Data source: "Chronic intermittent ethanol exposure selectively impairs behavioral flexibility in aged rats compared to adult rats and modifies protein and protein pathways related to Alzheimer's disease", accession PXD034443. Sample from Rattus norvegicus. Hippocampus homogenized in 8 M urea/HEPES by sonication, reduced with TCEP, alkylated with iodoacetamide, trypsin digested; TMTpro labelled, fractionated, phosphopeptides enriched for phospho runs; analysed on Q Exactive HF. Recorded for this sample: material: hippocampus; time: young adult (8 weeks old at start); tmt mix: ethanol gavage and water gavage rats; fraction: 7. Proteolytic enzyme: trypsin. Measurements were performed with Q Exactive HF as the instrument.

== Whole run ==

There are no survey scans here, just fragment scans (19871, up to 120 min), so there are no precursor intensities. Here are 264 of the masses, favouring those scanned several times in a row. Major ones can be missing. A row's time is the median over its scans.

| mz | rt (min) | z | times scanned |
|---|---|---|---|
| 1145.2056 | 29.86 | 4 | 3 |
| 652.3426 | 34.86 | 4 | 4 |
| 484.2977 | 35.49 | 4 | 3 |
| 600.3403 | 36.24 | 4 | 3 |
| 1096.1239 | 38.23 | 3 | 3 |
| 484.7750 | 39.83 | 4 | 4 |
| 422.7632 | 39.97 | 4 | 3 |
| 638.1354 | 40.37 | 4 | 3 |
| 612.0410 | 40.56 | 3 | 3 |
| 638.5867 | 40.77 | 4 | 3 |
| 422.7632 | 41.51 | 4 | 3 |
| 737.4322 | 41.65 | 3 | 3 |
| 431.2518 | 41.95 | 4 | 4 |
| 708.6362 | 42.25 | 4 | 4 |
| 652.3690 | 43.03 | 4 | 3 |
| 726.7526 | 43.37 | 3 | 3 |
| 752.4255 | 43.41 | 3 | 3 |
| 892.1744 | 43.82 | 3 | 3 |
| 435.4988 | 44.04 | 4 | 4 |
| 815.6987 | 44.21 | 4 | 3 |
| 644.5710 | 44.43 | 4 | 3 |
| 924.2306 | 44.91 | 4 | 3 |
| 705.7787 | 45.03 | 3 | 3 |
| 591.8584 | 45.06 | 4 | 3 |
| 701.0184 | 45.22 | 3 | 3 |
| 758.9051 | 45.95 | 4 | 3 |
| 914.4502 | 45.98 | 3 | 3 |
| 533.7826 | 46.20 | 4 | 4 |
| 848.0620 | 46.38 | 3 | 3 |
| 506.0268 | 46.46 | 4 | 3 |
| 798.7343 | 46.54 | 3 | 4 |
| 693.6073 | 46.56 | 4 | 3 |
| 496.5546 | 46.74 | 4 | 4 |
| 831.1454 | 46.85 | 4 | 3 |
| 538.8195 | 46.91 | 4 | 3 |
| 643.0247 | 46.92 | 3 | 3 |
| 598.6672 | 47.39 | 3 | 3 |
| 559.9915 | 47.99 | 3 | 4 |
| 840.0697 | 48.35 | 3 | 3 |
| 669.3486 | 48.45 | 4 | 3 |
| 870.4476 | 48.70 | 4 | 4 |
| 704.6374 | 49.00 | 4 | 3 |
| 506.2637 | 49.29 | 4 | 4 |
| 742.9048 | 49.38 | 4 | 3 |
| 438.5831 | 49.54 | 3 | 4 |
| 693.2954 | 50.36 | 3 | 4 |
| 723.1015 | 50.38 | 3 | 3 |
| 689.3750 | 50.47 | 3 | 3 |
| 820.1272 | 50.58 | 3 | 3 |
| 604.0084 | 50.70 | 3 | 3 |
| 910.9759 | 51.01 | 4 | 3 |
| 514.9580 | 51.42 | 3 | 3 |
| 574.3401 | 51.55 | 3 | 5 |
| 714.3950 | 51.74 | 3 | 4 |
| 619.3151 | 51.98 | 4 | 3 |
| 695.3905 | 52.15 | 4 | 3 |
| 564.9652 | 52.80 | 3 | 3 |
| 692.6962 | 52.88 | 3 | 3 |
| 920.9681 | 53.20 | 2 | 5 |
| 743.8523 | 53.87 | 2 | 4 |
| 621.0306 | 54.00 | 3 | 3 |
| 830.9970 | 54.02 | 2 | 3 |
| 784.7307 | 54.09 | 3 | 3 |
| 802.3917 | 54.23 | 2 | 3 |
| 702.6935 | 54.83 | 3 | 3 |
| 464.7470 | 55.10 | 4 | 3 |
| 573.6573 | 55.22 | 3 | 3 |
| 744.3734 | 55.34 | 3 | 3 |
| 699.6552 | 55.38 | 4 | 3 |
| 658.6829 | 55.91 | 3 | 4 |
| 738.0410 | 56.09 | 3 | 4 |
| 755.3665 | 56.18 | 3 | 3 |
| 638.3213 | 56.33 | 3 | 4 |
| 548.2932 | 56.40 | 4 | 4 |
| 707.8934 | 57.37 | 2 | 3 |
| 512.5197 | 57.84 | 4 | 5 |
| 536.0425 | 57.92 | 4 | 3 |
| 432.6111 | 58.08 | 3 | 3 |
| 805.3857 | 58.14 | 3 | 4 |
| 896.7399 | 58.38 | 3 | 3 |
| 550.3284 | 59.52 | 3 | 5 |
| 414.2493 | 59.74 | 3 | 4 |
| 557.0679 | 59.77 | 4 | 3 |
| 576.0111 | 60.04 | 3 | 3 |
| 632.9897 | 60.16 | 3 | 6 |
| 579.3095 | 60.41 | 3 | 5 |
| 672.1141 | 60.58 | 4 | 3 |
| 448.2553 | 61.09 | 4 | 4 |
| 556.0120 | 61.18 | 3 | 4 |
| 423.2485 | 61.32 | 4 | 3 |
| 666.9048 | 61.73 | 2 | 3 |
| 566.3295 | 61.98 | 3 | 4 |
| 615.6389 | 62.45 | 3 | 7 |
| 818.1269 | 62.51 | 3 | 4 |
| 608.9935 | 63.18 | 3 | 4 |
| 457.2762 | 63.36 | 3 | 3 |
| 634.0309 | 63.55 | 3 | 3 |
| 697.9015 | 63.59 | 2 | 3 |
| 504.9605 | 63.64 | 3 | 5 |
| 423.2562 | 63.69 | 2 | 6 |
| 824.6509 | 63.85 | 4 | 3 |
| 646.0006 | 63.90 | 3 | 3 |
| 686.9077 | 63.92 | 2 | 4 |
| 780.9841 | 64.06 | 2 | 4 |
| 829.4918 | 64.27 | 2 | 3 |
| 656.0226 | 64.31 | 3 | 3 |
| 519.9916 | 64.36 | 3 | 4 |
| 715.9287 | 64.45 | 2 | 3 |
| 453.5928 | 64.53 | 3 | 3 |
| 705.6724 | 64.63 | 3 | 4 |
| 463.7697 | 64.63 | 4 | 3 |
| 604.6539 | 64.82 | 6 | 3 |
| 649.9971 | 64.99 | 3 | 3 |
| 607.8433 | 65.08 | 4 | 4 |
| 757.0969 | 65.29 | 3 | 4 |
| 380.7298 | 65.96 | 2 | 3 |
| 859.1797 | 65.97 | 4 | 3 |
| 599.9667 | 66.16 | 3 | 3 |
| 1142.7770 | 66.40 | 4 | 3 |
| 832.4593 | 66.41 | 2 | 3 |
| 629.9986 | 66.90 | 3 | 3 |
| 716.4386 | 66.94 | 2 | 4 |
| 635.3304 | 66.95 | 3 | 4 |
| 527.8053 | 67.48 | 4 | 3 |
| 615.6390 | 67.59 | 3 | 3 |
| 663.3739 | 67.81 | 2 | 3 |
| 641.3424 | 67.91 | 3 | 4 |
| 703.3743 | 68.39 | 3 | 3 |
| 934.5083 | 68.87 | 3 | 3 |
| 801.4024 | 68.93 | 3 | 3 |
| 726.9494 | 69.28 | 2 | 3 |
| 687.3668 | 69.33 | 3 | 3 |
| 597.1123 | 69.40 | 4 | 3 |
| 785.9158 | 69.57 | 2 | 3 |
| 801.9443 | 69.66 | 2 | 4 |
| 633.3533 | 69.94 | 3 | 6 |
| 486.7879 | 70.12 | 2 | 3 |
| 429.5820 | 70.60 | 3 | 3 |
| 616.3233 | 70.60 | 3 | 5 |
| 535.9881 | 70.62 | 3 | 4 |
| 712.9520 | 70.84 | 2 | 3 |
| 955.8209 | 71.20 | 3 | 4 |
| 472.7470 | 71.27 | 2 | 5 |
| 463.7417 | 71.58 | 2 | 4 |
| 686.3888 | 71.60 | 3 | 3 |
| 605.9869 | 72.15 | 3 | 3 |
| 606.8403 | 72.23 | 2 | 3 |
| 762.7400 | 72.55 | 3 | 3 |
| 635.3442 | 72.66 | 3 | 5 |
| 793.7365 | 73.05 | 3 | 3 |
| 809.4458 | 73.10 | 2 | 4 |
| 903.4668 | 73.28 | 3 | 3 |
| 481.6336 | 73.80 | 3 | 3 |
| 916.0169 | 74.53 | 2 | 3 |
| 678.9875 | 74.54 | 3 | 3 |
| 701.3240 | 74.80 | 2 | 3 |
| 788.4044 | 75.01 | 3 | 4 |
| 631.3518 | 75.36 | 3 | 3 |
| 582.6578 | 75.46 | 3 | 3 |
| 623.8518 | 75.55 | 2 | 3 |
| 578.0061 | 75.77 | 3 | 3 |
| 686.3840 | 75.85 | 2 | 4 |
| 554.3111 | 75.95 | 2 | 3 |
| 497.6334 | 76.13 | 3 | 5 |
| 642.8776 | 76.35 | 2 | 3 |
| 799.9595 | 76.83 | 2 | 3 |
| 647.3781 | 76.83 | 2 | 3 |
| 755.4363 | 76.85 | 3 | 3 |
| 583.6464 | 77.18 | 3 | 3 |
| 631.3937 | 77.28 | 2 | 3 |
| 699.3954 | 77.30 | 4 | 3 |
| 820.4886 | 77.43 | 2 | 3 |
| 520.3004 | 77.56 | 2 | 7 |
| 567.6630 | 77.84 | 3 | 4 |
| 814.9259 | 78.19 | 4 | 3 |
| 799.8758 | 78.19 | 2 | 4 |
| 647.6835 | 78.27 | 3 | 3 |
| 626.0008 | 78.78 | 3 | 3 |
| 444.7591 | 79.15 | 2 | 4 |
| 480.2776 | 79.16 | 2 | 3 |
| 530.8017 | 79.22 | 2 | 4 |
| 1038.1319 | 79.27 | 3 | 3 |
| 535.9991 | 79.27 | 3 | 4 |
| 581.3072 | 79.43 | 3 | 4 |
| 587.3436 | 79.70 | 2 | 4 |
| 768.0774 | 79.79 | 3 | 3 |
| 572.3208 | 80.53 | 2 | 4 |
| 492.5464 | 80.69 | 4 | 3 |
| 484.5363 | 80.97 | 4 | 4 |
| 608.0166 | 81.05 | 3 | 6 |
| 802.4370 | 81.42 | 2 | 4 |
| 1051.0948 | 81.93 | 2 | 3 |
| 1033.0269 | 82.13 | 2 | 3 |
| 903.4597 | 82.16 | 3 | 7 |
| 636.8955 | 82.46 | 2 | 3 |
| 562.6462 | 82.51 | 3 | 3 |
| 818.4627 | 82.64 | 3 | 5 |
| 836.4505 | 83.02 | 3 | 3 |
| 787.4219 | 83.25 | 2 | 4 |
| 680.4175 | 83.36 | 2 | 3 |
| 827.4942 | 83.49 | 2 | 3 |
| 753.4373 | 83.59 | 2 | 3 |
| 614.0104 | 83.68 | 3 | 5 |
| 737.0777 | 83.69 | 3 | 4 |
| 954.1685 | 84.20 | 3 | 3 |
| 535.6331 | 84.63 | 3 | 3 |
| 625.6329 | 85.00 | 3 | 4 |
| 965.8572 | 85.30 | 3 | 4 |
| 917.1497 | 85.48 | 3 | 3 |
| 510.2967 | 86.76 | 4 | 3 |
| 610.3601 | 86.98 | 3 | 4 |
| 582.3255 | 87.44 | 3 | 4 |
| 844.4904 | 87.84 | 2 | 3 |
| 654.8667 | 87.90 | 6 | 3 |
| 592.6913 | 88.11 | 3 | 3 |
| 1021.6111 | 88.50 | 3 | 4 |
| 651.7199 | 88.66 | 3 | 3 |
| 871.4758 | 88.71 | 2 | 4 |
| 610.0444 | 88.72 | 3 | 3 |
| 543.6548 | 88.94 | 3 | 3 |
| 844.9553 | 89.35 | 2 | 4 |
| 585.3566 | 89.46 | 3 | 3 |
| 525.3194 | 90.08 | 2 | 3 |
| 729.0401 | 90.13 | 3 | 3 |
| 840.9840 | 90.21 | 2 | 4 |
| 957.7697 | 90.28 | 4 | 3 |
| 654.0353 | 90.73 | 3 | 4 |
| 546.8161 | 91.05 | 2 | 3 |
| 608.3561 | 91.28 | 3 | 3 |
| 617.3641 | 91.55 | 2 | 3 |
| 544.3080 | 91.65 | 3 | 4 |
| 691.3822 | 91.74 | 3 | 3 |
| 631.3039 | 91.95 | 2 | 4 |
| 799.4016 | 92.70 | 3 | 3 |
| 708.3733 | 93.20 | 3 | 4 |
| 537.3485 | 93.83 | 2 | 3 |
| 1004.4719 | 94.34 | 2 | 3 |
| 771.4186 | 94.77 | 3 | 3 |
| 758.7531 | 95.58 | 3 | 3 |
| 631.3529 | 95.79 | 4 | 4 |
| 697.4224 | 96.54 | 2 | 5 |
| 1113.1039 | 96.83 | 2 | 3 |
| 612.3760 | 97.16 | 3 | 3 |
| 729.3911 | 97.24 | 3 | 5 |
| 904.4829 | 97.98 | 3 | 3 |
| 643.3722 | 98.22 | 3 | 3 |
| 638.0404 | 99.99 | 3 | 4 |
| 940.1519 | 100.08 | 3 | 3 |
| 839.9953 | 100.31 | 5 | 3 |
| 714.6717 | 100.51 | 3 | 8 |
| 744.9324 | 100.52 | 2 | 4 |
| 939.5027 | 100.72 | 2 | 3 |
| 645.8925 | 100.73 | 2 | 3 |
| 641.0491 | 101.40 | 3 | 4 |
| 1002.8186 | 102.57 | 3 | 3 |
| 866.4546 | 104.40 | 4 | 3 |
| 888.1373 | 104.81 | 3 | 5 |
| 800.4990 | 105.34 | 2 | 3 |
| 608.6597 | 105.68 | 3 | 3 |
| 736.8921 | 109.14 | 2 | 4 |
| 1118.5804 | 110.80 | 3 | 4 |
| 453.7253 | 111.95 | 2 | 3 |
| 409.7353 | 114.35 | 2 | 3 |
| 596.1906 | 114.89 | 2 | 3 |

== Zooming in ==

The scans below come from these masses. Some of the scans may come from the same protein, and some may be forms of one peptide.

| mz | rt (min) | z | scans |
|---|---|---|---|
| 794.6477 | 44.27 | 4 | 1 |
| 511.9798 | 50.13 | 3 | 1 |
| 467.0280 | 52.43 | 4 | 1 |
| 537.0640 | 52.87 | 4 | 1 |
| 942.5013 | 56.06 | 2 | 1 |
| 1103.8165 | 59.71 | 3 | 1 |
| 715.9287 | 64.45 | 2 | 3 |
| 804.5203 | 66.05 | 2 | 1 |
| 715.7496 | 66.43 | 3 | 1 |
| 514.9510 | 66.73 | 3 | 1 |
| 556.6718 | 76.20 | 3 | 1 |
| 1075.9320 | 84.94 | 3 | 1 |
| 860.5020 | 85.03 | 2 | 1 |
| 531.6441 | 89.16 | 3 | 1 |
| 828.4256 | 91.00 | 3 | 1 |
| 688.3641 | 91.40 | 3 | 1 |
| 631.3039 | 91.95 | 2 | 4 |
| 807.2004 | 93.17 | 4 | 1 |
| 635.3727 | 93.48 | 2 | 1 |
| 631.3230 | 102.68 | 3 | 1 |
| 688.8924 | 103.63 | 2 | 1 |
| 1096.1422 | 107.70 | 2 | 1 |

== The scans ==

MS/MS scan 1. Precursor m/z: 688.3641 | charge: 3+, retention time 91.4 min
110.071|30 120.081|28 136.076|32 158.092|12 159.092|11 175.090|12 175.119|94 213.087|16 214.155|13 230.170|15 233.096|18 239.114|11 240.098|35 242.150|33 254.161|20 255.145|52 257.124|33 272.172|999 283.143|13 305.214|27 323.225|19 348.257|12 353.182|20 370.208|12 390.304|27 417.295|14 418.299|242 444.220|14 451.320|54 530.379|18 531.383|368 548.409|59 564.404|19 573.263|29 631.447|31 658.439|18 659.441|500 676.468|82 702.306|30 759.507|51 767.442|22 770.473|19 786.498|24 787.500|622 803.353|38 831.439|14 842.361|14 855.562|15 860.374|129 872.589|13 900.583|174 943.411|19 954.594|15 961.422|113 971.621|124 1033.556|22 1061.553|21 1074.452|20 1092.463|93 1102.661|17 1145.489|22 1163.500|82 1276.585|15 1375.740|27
Fragment matches:
175.12  y(1)+ +R
272.17  y(2)+ +P
444.22  y(4)+ +GD
573.26  y(5)+ +E
702.31  y(6)+ +E
803.35  y(7)+ +T
860.37  y(8)+ +G
961.42  y(9)+ +T
1092.46  y(10)+ +M
1163.50  y(11)+ +A
1276.59  y(12)+ +L
418.30  b(1)+ +[TMTpro]-L
531.38  b(2)+ +L
659.44  b(3)+ +Q
787.50  b(4)+ +Q
900.58  b(5)+ +L
971.62  b(6)+ +A
1102.66  b(7)+ +M
158.09  y(1)-NH3+
254.16  y(2)-H2O+
255.15  y(2)-NH3+
842.36  y(8)-H2O+
943.41  y(9)-H2O+
1074.45  y(10)-H2O+
1145.49  y(11)-H2O+
770.47  b(4)-NH3+
954.59  b(6)-NH3+
390.30  a(1)+
631.45  a(3)+
759.51  a(4)+
872.59  a(5)+
213.09  DP internal
214.16  LQ-CO internal
233.10  MT internal
242.15  LQ internal
257.12  QQ internal
370.21  LQQ internal
305.21  intact tag
Candidate sequences:
- [TMTpro]-LLQQLAMTGTEEGDPR	near certain
From: GTPase activating protein and VPS9 domains 1 (Gapvd1, A0A8I5Y674)

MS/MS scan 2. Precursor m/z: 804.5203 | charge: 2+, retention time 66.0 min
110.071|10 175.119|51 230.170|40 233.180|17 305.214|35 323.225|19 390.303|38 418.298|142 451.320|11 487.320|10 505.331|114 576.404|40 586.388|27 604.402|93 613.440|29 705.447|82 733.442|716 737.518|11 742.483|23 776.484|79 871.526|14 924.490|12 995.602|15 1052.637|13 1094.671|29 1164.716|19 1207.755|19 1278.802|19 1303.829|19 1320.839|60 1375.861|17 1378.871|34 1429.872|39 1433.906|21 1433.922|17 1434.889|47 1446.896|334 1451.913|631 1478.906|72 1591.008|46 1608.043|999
Fragment matches:
175.12  y(1)+ +R
613.44  y(5)+
742.48  y(6)+ +E
871.53  y(7)+ +E
737.52  b(1)+ +[TMTpro]-K[TMTpro]
995.60  b(3)+ +EE
1094.67  b(4)+ +V
1207.76  b(5)+ +L
1320.84  b(6)+ +I
1433.92  b(7)+ +L
1608.04  p+
305.21  intact tag
Candidate sequences:
- [TMTpro]-K[TMTpro]EEVLILR	very likely
From: Unconventional myosin-Va (Myo5a, Q9QYF3) (or a close relative)

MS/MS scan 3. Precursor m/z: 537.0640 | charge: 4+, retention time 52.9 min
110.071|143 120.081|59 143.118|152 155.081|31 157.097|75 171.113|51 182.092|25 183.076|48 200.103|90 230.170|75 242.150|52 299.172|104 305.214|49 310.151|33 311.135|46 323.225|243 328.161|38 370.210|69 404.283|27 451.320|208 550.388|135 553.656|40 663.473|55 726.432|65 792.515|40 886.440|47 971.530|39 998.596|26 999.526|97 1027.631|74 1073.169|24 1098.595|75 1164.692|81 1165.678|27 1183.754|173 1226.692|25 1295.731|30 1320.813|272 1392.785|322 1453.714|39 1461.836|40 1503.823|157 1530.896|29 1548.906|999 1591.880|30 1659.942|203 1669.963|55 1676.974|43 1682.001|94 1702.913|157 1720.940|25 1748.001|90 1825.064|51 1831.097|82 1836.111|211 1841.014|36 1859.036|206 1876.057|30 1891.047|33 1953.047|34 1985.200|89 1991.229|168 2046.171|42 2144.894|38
Fragment matches:
451.32  y(1)+ +K[TMTpro]
550.39  y(2)+ +V
663.47  y(3)+ +L
792.52  y(4)+ +E
404.28  b(1)+ +[TMTpro]-V
998.60  b(7)+
1226.69  y(8)-H2O+
110.07  H immonium
305.21  intact tag
Candidate sequences:
- [TMTpro]-VGLQAQPMHSELVK[TMTpro]	very likely
From: Ankyrin 2 (Ank2, A0A0G2KAS9)

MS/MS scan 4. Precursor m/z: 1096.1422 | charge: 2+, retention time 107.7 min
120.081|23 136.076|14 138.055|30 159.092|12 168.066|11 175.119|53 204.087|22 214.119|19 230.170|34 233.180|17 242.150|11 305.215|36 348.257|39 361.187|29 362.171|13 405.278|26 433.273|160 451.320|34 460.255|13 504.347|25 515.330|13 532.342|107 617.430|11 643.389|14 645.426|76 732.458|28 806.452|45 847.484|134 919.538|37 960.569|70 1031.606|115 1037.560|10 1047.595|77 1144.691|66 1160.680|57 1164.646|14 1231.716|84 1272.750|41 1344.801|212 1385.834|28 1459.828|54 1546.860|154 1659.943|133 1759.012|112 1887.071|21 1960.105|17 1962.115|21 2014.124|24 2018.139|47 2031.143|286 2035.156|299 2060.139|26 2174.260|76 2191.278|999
Fragment matches:
175.12  y(1)+ +R
515.33  y(4)+ +QLV
643.39  y(5)+ +Q
806.45  y(6)+ +Y
919.54  y(7)+ +I
1047.60  y(8)+ +Q
1160.68  y(9)+ +I
1231.72  y(10)+ +A
1344.80  y(11)+ +L
1459.83  y(12)+ +D
1546.86  y(13)+ +S
1659.94  y(14)+ +L
1759.01  y(15)+ +V
433.27  b(1)+ +[TMTpro]-Q
532.34  b(2)+ +V
645.43  b(3)+ +L
732.46  b(4)+ +S
847.48  b(5)+ +D
960.57  b(6)+ +L
1031.61  b(7)+ +A
1144.69  b(8)+ +I
1272.75  b(9)+ +Q
1385.83  b(10)+ +I
405.28  a(1)+
504.35  a(2)+
617.43  a(3)+
2191.28  p+
242.15  IQ internal
136.08  Y immonium
305.22  intact tag
Candidate sequences:
- [TMTpro]-QVLSDLAIQIYQQLVR	near certain
From: Unconventional myosin-Va (Myo5a, Q9QYF3)

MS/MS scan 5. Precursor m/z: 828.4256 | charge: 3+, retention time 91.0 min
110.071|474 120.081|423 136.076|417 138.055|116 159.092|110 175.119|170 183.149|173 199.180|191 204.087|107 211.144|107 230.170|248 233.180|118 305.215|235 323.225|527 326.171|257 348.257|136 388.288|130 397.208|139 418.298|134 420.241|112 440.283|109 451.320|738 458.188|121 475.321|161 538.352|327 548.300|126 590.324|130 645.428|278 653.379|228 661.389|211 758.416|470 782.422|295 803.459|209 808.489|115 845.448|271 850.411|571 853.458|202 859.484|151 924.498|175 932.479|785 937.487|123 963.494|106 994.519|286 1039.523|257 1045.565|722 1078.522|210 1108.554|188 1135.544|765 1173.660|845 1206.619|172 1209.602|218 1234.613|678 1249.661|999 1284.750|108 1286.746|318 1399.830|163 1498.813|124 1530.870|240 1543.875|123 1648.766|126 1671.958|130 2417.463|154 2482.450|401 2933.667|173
Fragment matches:
451.32  y(1)+ +K[TMTpro]
538.35  y(2)+ +S
653.38  y(3)+ +D
782.42  y(4)+ +E
853.46  y(5)+ +A
924.50  y(6)+ +A
1039.52  y(7)+ +D
1249.66  y(9)+ +PL
850.41  b(5)+
963.49  b(6)+ +L
1078.52  b(7)+ +D
1135.54  b(8)+ +G
1234.61  b(9)+ +V
1206.62  a(9)+
326.17  PLD internal
397.21  PLDA internal
305.22  intact tag
Candidate sequences:
- [TMTpro]-SLDDDLDGVPLDAAEDSK[TMTpro]	near certain
From: U2 snRNP-associated SURP motif-containing protein (U2surp, A0A8I5ZXP5)

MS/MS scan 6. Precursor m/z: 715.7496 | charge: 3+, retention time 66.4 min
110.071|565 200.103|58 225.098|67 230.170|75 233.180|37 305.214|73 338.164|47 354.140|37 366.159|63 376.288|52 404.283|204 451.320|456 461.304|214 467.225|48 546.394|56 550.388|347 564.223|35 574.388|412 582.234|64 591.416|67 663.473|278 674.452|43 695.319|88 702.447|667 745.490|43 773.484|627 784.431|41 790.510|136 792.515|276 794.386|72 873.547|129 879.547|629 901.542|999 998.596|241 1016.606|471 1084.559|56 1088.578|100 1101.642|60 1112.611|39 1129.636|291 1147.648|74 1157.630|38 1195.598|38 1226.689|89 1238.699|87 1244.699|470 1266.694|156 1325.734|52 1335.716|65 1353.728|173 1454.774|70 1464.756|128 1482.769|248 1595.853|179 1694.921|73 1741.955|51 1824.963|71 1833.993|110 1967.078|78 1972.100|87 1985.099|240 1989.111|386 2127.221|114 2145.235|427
The same neutral mass as scan 3, at another charge, but 14 min later. The peaks in common include scan 3's b(1)+, b(7)+, y(1)+, y(2)+, y(3)+ and y(4)+.
Fragment matches:
451.32  y(1)+ +K[TMTpro]
550.39  y(2)+ +V
663.47  y(3)+ +L
792.52  y(4)+ +E
879.55  y(5)+ +S
1016.61  y(6)+ +H
1147.65  y(7)+ +M
1244.70  y(8)+ +P
1741.96  y(13)+
404.28  b(1)+ +[TMTpro]-V
461.30  b(2)+ +G
574.39  b(3)+ +L
702.45  b(4)+ +Q
773.48  b(5)+ +A
901.54  b(6)+ +Q
998.60  b(7)+ +P
1129.64  b(8)+ +M
1266.69  b(9)+ +H
1353.73  b(10)+ +S
1482.77  b(11)+ +E
1595.85  b(12)+ +L
1694.92  b(13)+ +V
1226.69  y(8)-H2O+
1112.61  b(8)-NH3+
1335.72  b(10)-H2O+
1464.76  b(11)-H2O+
376.29  a(1)+
546.39  a(3)+
674.45  a(4)+
745.49  a(5)+
873.55  a(6)+
1101.64  a(8)+
1238.70  a(9)+
1325.73  a(10)+
1454.77  a(11)+
2145.24  p+
200.10  QA internal
225.10  HS internal
354.14  HSE internal
366.16  PMH internal
467.23  HSEL internal
582.23  PMHSE internal
695.32  PMHSEL internal
110.07  H immonium
305.21  intact tag
Candidate sequences:
- [TMTpro]-VGLQAQPMHSELVK[TMTpro]	near certain
From: Ankyrin 2 (Ank2, A0A0G2KAS9)

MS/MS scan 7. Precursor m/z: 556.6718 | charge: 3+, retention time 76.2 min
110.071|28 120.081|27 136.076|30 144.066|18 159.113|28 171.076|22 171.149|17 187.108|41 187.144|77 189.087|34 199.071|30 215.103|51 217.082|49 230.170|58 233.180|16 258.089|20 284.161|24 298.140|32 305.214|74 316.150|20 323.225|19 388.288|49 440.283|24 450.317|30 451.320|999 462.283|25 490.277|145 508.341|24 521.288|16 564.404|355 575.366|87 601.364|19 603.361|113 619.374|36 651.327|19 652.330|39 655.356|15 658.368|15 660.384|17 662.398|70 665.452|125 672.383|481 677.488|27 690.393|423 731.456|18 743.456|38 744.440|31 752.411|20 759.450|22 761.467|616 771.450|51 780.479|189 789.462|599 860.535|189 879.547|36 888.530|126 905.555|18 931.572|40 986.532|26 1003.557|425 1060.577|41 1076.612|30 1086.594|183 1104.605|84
Fragment matches:
451.32  y(1)+ +K[TMTpro]
564.40  y(2)+ +L
665.45  y(3)+ +T
780.48  y(4)+ +D
879.55  y(5)+ +V
490.28  b(4)+
603.36  b(5)+ +I
690.39  b(6)+ +S
789.46  b(7)+ +V
888.53  b(8)+ +V
1003.56  b(9)+ +D
1104.61  b(10)+ +T
662.40  y(9)-H2O++
672.38  b(6)-H2O+
771.45  b(7)-H2O+
986.53  b(9)-NH3+
1086.59  b(10)-H2O+
462.28  a(4)+
575.37  a(5)+
761.47  a(7)+
860.54  a(8)+
1076.61  a(10)+
159.11  SV-CO internal
187.11  SV internal
189.09  DT-CO internal
199.07  DT-H2O internal
215.10  VD internal
217.08  DT internal
298.14  VDT-H2O internal
316.15  VDT internal
136.08  Y immonium
305.21  intact tag
Candidate sequences:
- RLGYISVVDTLK[TMTpro]	near certain
From: Ankyrin 2 (Ank2, A0A0G2KAS9)

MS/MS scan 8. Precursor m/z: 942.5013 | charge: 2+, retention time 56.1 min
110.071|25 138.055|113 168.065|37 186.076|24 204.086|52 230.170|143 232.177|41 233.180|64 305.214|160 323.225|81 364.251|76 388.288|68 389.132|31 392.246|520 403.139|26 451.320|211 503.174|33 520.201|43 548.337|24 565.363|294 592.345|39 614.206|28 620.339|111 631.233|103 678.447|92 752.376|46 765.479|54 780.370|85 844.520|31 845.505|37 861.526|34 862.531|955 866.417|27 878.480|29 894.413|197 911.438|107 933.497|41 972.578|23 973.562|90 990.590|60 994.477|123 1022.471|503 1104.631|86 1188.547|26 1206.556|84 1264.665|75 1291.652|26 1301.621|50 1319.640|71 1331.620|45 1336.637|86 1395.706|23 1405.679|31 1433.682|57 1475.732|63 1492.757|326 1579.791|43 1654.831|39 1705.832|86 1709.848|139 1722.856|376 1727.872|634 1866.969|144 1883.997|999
Fragment matches:
451.32  y(1)+ +K[TMTpro]
565.36  y(2)+ +N
678.45  y(3)+ +I
765.48  y(4)+ +S
862.53  y(5)+ +P
990.59  y(6)+ +Q
1104.63  y(7)+ +N
1264.67  y(8)+ +C[Carbamidomethyl]
1395.71  y(9)+ +M
1492.76  y(10)+ +P
392.25  b(1)+ +[TMTpro]-S
620.34  b(3)+ +PM
780.37  b(4)+ +C[Carbamidomethyl]
894.41  b(5)+ +N
1022.47  b(6)+ +Q
1206.56  b(8)+ +PS
1319.64  b(9)+ +I
1433.68  b(10)+ +N
548.34  y(2)-NH3+
844.52  y(5)-H2O+
845.51  y(5)-NH3+
972.58  y(6)-H2O+
973.56  y(6)-NH3+
1475.73  y(10)-NH3+
1188.55  b(8)-H2O+
1301.62  b(9)-H2O+
364.25  a(1)+
592.35  a(3)+
752.38  a(4)+
866.42  a(5)+
994.48  a(6)+
1291.65  a(9)+
1405.68  a(10)+
933.50  p-H2O++
1884.00  p+
389.13  PMC[Carbamidomethyl] internal
403.14  C[Carbamidomethyl]NQ internal
503.17  PMC[Carbamidomethyl]N internal
631.23  PMC[Carbamidomethyl]NQ internal
305.21  intact tag
Candidate sequences:
- [TMTpro]-SPMC[Carbamidomethyl]NQPSINK[TMTpro]	near certain
From: 3',5'-cyclic-AMP phosphodiesterase 4D (Pde4d, P14270)

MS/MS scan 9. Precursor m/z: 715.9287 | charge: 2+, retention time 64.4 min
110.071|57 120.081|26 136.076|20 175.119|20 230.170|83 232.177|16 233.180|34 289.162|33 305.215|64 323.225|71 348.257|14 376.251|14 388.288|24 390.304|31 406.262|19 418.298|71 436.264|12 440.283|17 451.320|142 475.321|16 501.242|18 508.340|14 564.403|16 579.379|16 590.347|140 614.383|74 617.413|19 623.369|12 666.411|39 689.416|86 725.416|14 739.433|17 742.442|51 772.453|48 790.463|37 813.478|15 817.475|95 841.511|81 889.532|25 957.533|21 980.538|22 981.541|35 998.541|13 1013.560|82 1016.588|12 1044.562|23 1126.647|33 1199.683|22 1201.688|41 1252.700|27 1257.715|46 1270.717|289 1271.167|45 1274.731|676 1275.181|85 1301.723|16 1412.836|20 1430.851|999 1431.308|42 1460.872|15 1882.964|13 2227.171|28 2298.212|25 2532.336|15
Fragment matches:
451.32  y(1)+ +K[TMTpro]
614.38  y(2)+ +Y
742.44  y(3)+ +Q
841.51  y(4)+ +V
1013.56  y(6)+ +GD
418.30  b(1)+ +[TMTpro]-L
475.32  b(2)+ +G
590.35  b(3)+ +D
689.42  b(4)+ +V
817.48  b(5)+ +Q
980.54  b(6)+ +Y
725.42  y(3)-NH3+
390.30  a(1)+
1430.85  p+
136.08  Y immonium
305.22  intact tag
Candidate sequences:
- [TMTpro]-LGDVQYK[TMTpro]	near certain
From: Teneurin-2 (Tenm2, Q9R1K2)

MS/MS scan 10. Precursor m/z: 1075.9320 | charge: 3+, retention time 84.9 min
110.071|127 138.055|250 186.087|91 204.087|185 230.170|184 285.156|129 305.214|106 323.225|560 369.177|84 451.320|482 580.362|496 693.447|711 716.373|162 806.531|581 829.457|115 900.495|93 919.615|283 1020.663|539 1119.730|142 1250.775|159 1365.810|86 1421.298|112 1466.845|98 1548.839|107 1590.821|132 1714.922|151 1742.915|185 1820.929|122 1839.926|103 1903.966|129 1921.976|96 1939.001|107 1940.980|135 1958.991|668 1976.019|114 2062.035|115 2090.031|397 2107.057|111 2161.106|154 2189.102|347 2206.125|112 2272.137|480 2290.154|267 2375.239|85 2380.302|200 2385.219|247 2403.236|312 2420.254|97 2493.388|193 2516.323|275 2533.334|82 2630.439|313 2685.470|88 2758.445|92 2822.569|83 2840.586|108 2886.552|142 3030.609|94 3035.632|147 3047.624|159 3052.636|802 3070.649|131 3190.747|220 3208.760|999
Fragment matches:
451.32  y(1)+ +K[TMTpro]
580.36  y(2)+ +E
693.45  y(3)+ +L
806.53  y(4)+ +L
919.62  y(5)+ +L
1020.66  y(6)+ +T
1119.73  y(7)+ +V
1250.78  y(8)+ +M
1365.81  y(9)+ +D
1466.85  y(10)+ +T
1976.02  b(16)+
2107.06  b(17)+ +M
2206.13  b(18)+ +V
2420.25  b(20)+ +TL
2533.33  b(21)+ +L
1548.84  b(12)-NH3+
1742.92  b(14)-NH3+
1958.99  b(16)-NH3+
2090.03  b(17)-NH3+
2189.10  b(18)-NH3+
2290.15  b(19)-NH3+
2403.24  b(20)-NH3+
2516.32  b(21)-NH3+
2758.45  b(23)-NH3+
110.07  H immonium
305.21  intact tag
Candidate sequences:
- [TMTpro]-QGVTPLHLASQEGHTDMVTLLLEK[TMTpro]	very likely
From: Ankyrin 2 (Ank2, A0A0G2KAS9)

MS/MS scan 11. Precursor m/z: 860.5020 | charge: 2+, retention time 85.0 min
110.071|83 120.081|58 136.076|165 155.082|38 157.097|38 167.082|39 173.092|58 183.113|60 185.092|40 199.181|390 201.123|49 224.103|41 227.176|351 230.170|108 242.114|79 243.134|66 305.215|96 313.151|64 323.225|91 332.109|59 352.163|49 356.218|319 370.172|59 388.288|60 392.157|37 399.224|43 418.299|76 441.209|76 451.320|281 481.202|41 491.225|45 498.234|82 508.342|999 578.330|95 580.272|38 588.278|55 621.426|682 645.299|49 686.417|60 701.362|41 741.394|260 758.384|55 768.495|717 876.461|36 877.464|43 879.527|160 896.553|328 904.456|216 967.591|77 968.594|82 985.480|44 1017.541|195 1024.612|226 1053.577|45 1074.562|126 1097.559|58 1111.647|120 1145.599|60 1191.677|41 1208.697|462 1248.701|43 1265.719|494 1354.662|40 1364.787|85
Fragment matches:
451.32  y(1)+ +K[TMTpro]
508.34  y(2)+ +G
621.43  y(3)+ +L
768.50  y(4)+ +F
896.55  y(5)+ +Q
967.59  y(6)+ +A
1024.61  y(7)+ +G
1111.65  y(8)+ +S
1208.70  y(9)+ +P
1265.72  y(10)+ +G
1364.79  y(11)+ +V
227.18  b(2)+ +LI
356.22  b(3)+ +E
879.53  y(5)-NH3+
1191.68  y(9)-NH3+
1248.70  y(10)-NH3+
199.18  a(2)+
155.08  GP internal
157.10  VG internal
167.08  PS-H2O internal
185.09  PS internal
224.10  GPS-H2O internal
242.11  GPS internal
243.13  IE internal
313.15  PSGA internal
399.22  IEVG internal
441.21  PSGAQ internal
588.28  PSGAQF internal
120.08  F immonium
305.22  intact tag
968.59  y(6)+ isotope
Candidate sequences:
- LIEVGPSGAQFLGK[TMTpro]	near certain
From: Ankyrin 2 (Ank2, A0A0G2KAS9)

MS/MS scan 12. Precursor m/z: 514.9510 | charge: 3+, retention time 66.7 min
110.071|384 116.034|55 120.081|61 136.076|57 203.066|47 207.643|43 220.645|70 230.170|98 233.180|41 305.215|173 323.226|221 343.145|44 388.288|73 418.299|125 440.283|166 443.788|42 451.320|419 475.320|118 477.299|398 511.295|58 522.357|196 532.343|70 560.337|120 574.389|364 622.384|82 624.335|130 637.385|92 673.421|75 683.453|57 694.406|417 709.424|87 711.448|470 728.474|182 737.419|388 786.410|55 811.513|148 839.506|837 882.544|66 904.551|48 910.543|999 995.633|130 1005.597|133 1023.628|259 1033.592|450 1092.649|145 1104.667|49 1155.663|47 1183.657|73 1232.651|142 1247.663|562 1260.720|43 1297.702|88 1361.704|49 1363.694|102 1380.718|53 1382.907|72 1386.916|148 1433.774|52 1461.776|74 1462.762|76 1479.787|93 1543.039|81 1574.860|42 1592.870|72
Fragment matches:
475.32  b(2)+ +[TMTpro]-GL
574.39  b(3)+ +V
711.45  b(4)+ +H
839.51  b(5)+ +Q
910.54  b(6)+ +A
1023.63  b(7)+ +I
1183.66  b(8)+ +C[Carbamidomethyl]
1297.70  b(9)+ +N
116.03  y(1)-NH3+
683.45  a(4)+
811.51  a(5)+
882.54  a(6)+
995.63  a(7)+
1155.66  a(8)+
110.07  H immonium
305.22  intact tag
Candidate sequences:
- [TMTpro]-GLVHQAIC[Carbamidomethyl]NLN	very likely
From: Ankyrin 2 (Ank2, A0A0G2KAS9)

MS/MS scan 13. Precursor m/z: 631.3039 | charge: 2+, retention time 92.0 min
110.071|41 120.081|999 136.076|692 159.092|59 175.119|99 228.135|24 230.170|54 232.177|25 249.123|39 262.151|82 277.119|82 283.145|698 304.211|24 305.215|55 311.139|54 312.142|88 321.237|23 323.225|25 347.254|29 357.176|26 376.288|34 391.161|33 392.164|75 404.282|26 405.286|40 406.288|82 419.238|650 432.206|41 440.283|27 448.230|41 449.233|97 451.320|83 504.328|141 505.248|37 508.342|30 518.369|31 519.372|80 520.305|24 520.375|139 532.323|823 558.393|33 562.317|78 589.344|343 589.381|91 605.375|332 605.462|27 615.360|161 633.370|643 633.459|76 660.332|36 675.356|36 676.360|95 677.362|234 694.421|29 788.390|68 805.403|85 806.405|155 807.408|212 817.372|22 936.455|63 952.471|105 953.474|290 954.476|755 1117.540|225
Fragment matches: -
Candidate sequences: not identified

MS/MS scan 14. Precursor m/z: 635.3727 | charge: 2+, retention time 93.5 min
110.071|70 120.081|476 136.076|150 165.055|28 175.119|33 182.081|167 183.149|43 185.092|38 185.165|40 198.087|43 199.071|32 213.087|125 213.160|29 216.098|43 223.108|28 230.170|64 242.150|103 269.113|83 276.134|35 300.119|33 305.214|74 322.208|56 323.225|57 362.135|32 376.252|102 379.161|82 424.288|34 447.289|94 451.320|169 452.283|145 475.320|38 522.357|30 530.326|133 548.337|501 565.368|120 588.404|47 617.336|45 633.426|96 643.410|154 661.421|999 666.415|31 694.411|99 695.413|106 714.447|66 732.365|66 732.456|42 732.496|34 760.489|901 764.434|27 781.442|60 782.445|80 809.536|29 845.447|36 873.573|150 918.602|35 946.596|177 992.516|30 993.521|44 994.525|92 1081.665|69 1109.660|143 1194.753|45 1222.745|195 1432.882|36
Fragment matches:
182.08  y(1)+ +Y
269.11  y(2)+ +S
376.25  b(1)+ +[TMTpro]-A
447.29  b(2)+ +A
548.34  b(3)+ +T
661.42  b(4)+ +I
760.49  b(5)+ +V
873.57  b(6)+ +L
379.16  y(3)-H2O+
530.33  b(3)-H2O+
643.41  b(4)-H2O+
633.43  a(4)+
732.50  a(5)+
185.17  IV-CO internal
198.09  QS-H2O internal
213.16  IV internal
216.10  QS internal
242.15  LQ internal
136.08  Y immonium
305.21  intact tag
Candidate sequences:
- [TMTpro]-AATIVLQSY	near certain
From: Unconventional myosin-Va (Myo5a, Q9QYF3)

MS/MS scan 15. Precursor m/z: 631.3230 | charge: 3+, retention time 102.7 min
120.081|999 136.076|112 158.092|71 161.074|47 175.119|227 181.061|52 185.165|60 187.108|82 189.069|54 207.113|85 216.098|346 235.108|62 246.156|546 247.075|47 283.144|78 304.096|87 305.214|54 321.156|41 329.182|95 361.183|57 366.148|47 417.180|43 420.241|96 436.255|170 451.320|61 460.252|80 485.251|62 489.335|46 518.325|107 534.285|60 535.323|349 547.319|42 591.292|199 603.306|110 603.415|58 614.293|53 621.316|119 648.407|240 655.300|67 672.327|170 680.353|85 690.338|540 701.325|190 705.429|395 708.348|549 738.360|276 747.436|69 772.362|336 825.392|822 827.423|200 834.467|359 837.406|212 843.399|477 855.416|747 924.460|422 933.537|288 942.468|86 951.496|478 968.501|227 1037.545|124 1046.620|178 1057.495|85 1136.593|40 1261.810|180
Fragment matches:
175.12  y(1)+ +R
246.16  y(2)+ +A
361.18  y(3)+ +D
460.25  y(4)+ +V
591.29  y(5)+ +M
738.36  y(6)+ +F
825.39  y(7)+ +S
924.46  y(8)+ +V
1037.55  y(9)+ +L
420.24  b(1)+ +[TMTpro]-D
534.29  b(2)+ +N
621.32  b(3)+ +S
708.35  b(4)+ +S
855.42  b(5)+ +F
968.50  b(6)+ +L
158.09  y(1)-NH3+
603.31  b(3)-H2O+
690.34  b(4)-H2O+
837.41  b(5)-H2O+
1136.59  b(8)-H2O+
680.35  a(4)+
827.42  a(5)+
187.11  VS internal
207.11  SF-CO internal
235.11  SF internal
366.15  SFM internal
417.18  MVDA internal
120.08  F immonium
305.21  intact tag
Candidate sequences:
- [TMTpro]-DNSSFLVSFMVDAR	near certain
From: a variant or close relative of Ankyrin 2 (Ank2, A0A0G2KAS9)

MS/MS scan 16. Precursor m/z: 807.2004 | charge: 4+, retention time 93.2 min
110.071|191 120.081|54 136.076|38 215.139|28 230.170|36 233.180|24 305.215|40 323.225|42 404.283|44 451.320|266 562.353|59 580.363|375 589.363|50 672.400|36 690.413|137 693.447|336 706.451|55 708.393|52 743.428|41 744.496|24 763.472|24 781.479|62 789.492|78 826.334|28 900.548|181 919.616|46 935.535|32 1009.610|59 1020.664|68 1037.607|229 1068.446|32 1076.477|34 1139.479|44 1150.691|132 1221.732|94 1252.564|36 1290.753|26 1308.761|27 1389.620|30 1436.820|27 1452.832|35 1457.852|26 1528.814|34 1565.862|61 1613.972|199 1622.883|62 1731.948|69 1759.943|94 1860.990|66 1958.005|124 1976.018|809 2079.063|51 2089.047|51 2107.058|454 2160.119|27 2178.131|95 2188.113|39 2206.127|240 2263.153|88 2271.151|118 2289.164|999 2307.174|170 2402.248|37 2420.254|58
Same neutral mass as scan 10, in a different charge state, but 8 min later. Recurring here: scan 10's b(17)+, b(18)+, b(20)+, y(1)+, y(2)+, y(3)+, y(5)+ and y(6)+.
Fragment matches:
451.32  y(1)+ +K[TMTpro]
580.36  y(2)+ +E
693.45  y(3)+ +L
919.62  y(5)+ +LL
1020.66  y(6)+ +T
589.36  b(3)+ +[TMTpro]-QGV
690.41  b(4)+ +T
900.55  b(6)+ +PL
1037.61  b(7)+ +H
1150.69  b(8)+ +L
1221.73  b(9)+ +A
1308.76  b(10)+ +S
1436.82  b(11)+ +Q
1565.86  b(12)+ +E
1622.88  b(13)+ +G
1759.94  b(14)+ +H
1860.99  b(15)+ +T
1976.02  b(16)+ +D
2107.06  b(17)+ +M
2206.13  b(18)+ +V
2307.17  b(19)+ +T
2420.25  b(20)+ +L
562.35  y(2)-H2O+
672.40  b(4)-H2O+
1290.75  b(10)-H2O+
1958.01  b(16)-H2O+
2089.05  b(17)-H2O+
2188.11  b(18)-H2O+
2289.16  b(19)-H2O+
2402.25  b(20)-H2O+
1009.61  a(7)+
1731.95  a(14)+
2079.06  a(17)+
2178.13  a(18)+
215.14  TL internal
110.07  H immonium
305.22  intact tag
Candidate sequences:
- [TMTpro]-QGVTPLHLASQEGHTDMVTLLLEK[TMTpro]	near certain
From: Ankyrin 2 (Ank2, A0A0G2KAS9)

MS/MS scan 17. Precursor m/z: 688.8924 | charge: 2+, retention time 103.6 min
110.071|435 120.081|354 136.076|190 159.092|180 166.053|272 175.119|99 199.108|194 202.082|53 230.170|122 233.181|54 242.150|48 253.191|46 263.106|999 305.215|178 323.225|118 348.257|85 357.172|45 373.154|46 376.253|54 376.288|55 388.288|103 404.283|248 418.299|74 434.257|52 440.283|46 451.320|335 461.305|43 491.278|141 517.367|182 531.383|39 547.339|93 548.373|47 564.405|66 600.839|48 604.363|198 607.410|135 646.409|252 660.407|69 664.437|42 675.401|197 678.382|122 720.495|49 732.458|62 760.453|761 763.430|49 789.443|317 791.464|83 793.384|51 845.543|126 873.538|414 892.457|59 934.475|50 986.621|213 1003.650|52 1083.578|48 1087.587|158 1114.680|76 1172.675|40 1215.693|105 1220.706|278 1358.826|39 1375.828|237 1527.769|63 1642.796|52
Fragment matches:
166.05  y(1)+ +M[Oxidation]
263.11  y(2)+ +P
404.28  b(1)+ +[TMTpro]-V
517.37  b(2)+ +L
646.41  b(3)+ +E
760.45  b(4)+ +N
873.54  b(5)+ +I
986.62  b(6)+ +L
1114.68  b(7)+ +Q
199.11  y(2)-CH4SO+
373.15  y(3)-H2O+
376.29  a(1)+
732.46  a(4)+
845.54  a(5)+
305.22  intact tag
Candidate sequences:
- [TMTpro]-VLENILQPM[Oxidation]	near certain
From: Unconventional myosin-Va (Myo5a, Q9QYF3)

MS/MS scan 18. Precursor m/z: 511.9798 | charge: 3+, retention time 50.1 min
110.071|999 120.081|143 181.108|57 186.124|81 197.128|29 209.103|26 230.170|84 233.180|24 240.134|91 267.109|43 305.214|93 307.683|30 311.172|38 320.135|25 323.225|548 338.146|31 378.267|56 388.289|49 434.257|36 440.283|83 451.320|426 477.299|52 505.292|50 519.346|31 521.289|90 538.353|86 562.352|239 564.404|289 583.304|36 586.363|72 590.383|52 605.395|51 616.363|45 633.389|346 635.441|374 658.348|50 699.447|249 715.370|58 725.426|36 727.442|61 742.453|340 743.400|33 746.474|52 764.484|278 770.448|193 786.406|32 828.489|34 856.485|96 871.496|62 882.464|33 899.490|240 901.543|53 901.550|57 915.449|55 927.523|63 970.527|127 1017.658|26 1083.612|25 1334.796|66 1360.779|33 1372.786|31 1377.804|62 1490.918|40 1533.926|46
Fragment matches: -
Candidate sequences: none found

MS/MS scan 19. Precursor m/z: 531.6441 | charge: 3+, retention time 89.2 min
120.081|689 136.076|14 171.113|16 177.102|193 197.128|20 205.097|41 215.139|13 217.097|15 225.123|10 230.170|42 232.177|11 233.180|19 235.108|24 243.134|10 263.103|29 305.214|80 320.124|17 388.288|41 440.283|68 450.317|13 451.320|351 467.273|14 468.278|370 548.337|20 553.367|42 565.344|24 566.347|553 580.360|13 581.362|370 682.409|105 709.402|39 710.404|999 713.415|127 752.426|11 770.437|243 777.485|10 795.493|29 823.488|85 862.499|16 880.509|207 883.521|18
Fragment matches:
451.32  y(1)+ +K[TMTpro]
566.35  y(2)+ +D
713.42  y(3)+ +F
770.44  y(4)+ +G
883.52  y(5)+ +I
468.28  b(1)+ +[TMTpro]-Y
581.36  b(2)+ +I
710.40  b(3)+ +E
823.49  b(4)+ +I
880.51  b(5)+ +G
548.34  y(2)-H2O+
752.43  y(4)-H2O+
862.50  b(5)-H2O+
440.28  a(1)+
553.37  a(2)+
682.41  a(3)+
795.49  a(4)+
171.11  IG internal
177.10  GF-CO internal
205.10  GF internal
215.14  IE-CO internal
225.12  IE-H2O internal
235.11  FD-CO internal
243.13  IE internal
263.10  FD internal
320.12  GFD internal
120.08  F immonium
136.08  Y immonium
305.21  intact tag
Candidate sequences:
- [TMTpro]-YIEIGFDK[TMTpro]	near certain
From: Unconventional myosin-Va (Myo5a, Q9QYF3) (or a close relative)

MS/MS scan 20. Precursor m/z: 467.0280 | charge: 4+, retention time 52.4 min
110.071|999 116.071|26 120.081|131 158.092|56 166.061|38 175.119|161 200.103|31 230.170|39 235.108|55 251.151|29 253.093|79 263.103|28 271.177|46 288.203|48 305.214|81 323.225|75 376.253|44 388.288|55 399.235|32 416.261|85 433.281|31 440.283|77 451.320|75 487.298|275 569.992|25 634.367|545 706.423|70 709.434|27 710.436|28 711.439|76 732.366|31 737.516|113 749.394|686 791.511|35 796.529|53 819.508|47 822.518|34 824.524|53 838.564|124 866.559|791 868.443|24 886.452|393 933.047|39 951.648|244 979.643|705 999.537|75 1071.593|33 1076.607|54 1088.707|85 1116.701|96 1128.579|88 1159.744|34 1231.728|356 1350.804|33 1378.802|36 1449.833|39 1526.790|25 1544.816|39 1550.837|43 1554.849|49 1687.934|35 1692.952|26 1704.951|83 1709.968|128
Fragment matches:
175.12  y(1)+ +R
288.20  y(2)+ +L
416.26  y(3)+ +Q
487.30  y(4)+ +A
634.37  y(5)+ +F
749.39  y(6)+ +D
886.45  y(7)+ +H
999.54  y(8)+ +I
1128.58  y(9)+ +E
737.52  b(1)+ +[TMTpro]-K[TMTpro]
866.56  b(2)+ +E
979.64  b(3)+ +I
1116.70  b(4)+ +H
1231.73  b(5)+ +D
1378.80  b(6)+ +F
1449.83  b(7)+ +A
158.09  y(1)-NH3+
271.18  y(2)-NH3+
399.24  y(3)-NH3+
732.37  y(6)-NH3+
868.44  y(7)-H2O+
838.56  a(2)+
951.65  a(3)+
1088.71  a(4)+
1350.80  a(6)+
933.05  p++
200.10  AQ internal
235.11  DF-CO internal
251.15  IH internal
253.09  HD internal
263.10  DF internal
110.07  H immonium
120.08  F immonium
305.21  intact tag
Candidate sequences:
- [TMTpro]-K[TMTpro]EIHDFAQLR	near certain
From: Paladin (Pald1, D3ZCT5)

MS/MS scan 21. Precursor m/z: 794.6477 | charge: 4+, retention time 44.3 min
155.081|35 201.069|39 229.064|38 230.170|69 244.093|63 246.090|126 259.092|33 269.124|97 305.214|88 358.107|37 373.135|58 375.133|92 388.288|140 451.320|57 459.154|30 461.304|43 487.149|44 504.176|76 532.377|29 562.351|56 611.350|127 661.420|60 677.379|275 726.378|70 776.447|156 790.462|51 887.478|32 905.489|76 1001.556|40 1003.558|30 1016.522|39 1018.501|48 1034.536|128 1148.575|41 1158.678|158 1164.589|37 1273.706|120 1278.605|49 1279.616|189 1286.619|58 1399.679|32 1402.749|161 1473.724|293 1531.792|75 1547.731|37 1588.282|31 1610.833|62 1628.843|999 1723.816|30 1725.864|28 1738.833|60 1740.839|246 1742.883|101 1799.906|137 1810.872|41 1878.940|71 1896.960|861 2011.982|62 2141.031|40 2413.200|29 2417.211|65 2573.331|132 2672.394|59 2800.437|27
Fragment matches:
451.32  y(1)+ +K[TMTpro]
611.35  y(2)+ +C[Carbamidomethyl]
726.38  y(3)+ +D
1158.68  y(4)+ +K[TMTpro]
1273.71  y(5)+ +D
1402.75  y(6)+ +E
1531.79  y(7)+ +E
1628.84  y(8)+ +P
1742.88  y(9)+ +N
1799.91  y(10)+ +G
1896.96  y(11)+ +P
2011.98  y(12)+ +D
2141.03  y(13)+ +E
2573.33  y(14)+ +K[TMTpro]
2672.39  y(15)+ +V
246.09  b(2)+ +MN
375.13  b(3)+ +E
504.18  b(4)+ +E
1164.59  b(7)+ +VK[TMTpro]E
1279.62  b(8)+ +D
1547.73  b(11)+ +PGN
1610.83  y(8)-H2O+
1725.86  y(9)-NH3+
1878.94  y(11)-H2O+
229.06  b(2)-NH3+
358.11  b(3)-NH3+
487.15  b(4)-NH3+
1588.28  p++
155.08  PG internal
244.09  NE internal
259.09  EE internal
269.12  PGN internal
373.14  NEE internal
532.38  VK[TMTpro] internal
562.35  K[TMTpro]E internal
661.42  EVK[TMTpro] internal
677.38  K[TMTpro]ED internal
776.45  VK[TMTpro]ED internal
790.46  EEVK[TMTpro] internal
1018.50  PEEDK[TMTpro]D internal
305.21  intact tag
Candidate sequences:
- MNEEVK[TMTpro]EDPGNPEEDK[TMTpro]DC[Carbamidomethyl]K[TMTpro]	near certain
From: Ankyrin 2 (Ank2, A0A0G2KAS9)

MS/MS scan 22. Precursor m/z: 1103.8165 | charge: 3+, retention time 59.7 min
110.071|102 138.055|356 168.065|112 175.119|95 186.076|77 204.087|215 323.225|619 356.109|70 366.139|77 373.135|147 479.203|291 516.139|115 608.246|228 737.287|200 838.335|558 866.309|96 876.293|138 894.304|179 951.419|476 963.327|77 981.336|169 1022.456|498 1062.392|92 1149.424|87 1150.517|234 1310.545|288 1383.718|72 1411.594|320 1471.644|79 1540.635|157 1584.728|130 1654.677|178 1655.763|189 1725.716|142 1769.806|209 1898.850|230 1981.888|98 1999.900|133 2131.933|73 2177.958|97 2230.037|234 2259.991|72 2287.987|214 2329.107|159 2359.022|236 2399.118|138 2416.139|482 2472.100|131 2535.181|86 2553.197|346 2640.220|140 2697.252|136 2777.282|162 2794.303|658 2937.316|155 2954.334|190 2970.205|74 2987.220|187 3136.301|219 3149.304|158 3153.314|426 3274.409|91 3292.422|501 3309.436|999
Fragment matches:
175.12  y(1)+ +R
479.20  y(4)+ +GSC[Carbamidomethyl]
608.25  y(5)+ +E
737.29  y(6)+ +E
838.34  y(7)+ +T
951.42  y(8)+ +L
1022.46  y(9)+ +A
1150.52  y(10)+ +Q
1310.55  y(11)+ +C[Carbamidomethyl]
1411.59  y(12)+ +T
1540.64  y(13)+ +E
1654.68  y(14)+ +N
1725.72  y(15)+ +A
1471.64  b(11)+
1584.73  b(12)+ +L
1655.76  b(13)+ +A
1769.81  b(14)+ +N
1898.85  b(15)+ +E
1999.90  b(16)+ +T
2287.99  b(18)+ +C[Carbamidomethyl]Q
2359.02  b(19)+ +A
2472.10  b(20)+ +L
1981.89  b(16)-H2O+
2259.99  a(18)+
3309.44  p+
110.07  H immonium
Candidate sequences:
- [TMTpro]-Q[Ammonia-loss]EDC[Carbamidomethyl]PGSHSVSLANETC[Carbamidomethyl]QALTEEGSC[Carbamidomethyl]R	toss-up
From: Ankyrin 2 (Ank2, A0A0G2KAS9), if the peptide is right

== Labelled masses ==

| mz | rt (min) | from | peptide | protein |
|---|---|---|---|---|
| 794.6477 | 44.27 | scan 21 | MNEEVK[TMTpro]EDPGNPEEDK[TMTpro]DC[Carbamidomethyl]K[TMTpro] | Ank2 |
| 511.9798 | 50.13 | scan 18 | unknown | - |
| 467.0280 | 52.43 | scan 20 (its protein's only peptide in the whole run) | [TMTpro]-K[TMTpro]EIHDFAQLR | Pald1 (rests on one peptide) |
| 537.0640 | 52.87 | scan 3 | [TMTpro]-VGLQAQPMHSELVK[TMTpro] | Ank2 |
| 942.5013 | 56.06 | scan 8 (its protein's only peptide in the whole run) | [TMTpro]-SPMC[Carbamidomethyl]NQPSINK[TMTpro] | Pde4d (rests on one peptide) |
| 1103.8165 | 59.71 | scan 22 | [TMTpro]-Q[Ammonia-loss]EDC[Carbamidomethyl]PGSHSVSLANETC[Carbamidomethyl]QALTEEGSC[Carbamidomethyl]R (uncertain) | Ank2, if the peptide is right |
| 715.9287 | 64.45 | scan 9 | [TMTpro]-LGDVQYK[TMTpro] | Tenm2 |
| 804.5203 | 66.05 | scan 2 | [TMTpro]-K[TMTpro]EEVLILR | Myo5a (or a close relative) |
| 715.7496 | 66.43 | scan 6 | [TMTpro]-VGLQAQPMHSELVK[TMTpro] | Ank2 |
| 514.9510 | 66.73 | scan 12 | [TMTpro]-GLVHQAIC[Carbamidomethyl]NLN | Ank2 |
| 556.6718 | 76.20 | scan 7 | RLGYISVVDTLK[TMTpro] | Ank2 |
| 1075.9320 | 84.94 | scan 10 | [TMTpro]-QGVTPLHLASQEGHTDMVTLLLEK[TMTpro] | Ank2 |
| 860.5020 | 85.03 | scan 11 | LIEVGPSGAQFLGK[TMTpro] | Ank2 |
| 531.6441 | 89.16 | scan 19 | [TMTpro]-YIEIGFDK[TMTpro] | Myo5a (or a close relative) |
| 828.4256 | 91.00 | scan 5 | [TMTpro]-SLDDDLDGVPLDAAEDSK[TMTpro] | U2surp |
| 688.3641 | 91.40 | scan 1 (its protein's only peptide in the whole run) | [TMTpro]-LLQQLAMTGTEEGDPR | Gapvd1 (rests on one peptide) |
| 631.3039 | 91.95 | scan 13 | unknown | - |
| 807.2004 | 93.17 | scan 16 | [TMTpro]-QGVTPLHLASQEGHTDMVTLLLEK[TMTpro] | Ank2 |
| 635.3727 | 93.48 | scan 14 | [TMTpro]-AATIVLQSY | Myo5a |
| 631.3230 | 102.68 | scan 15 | [TMTpro]-DNSSFLVSFMVDAR | a variant or close relative of Ank2 |
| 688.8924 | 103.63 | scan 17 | [TMTpro]-VLENILQPM[Oxidation] | Myo5a |
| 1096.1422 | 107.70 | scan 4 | [TMTpro]-QVLSDLAIQIYQQLVR | Myo5a |

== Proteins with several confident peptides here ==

- Scans 2, 4, 14, 17 and 19: 5 peptides of Unconventional myosin-Va (Myo5a, Q9QYF3). These scans cover residues 223-230, 839-847, 1263-1270 and 1573-1597 of its 1828 residues. 2 of the peptides could also come from a close relative.
- Scans 3, 6, 7, 10, 11, 12, 15, 16 and 21: 7 peptides of Ankyrin 2 (Ank2, A0A0G2KAS9) or of its close relatives. Scan 22 may belong here too.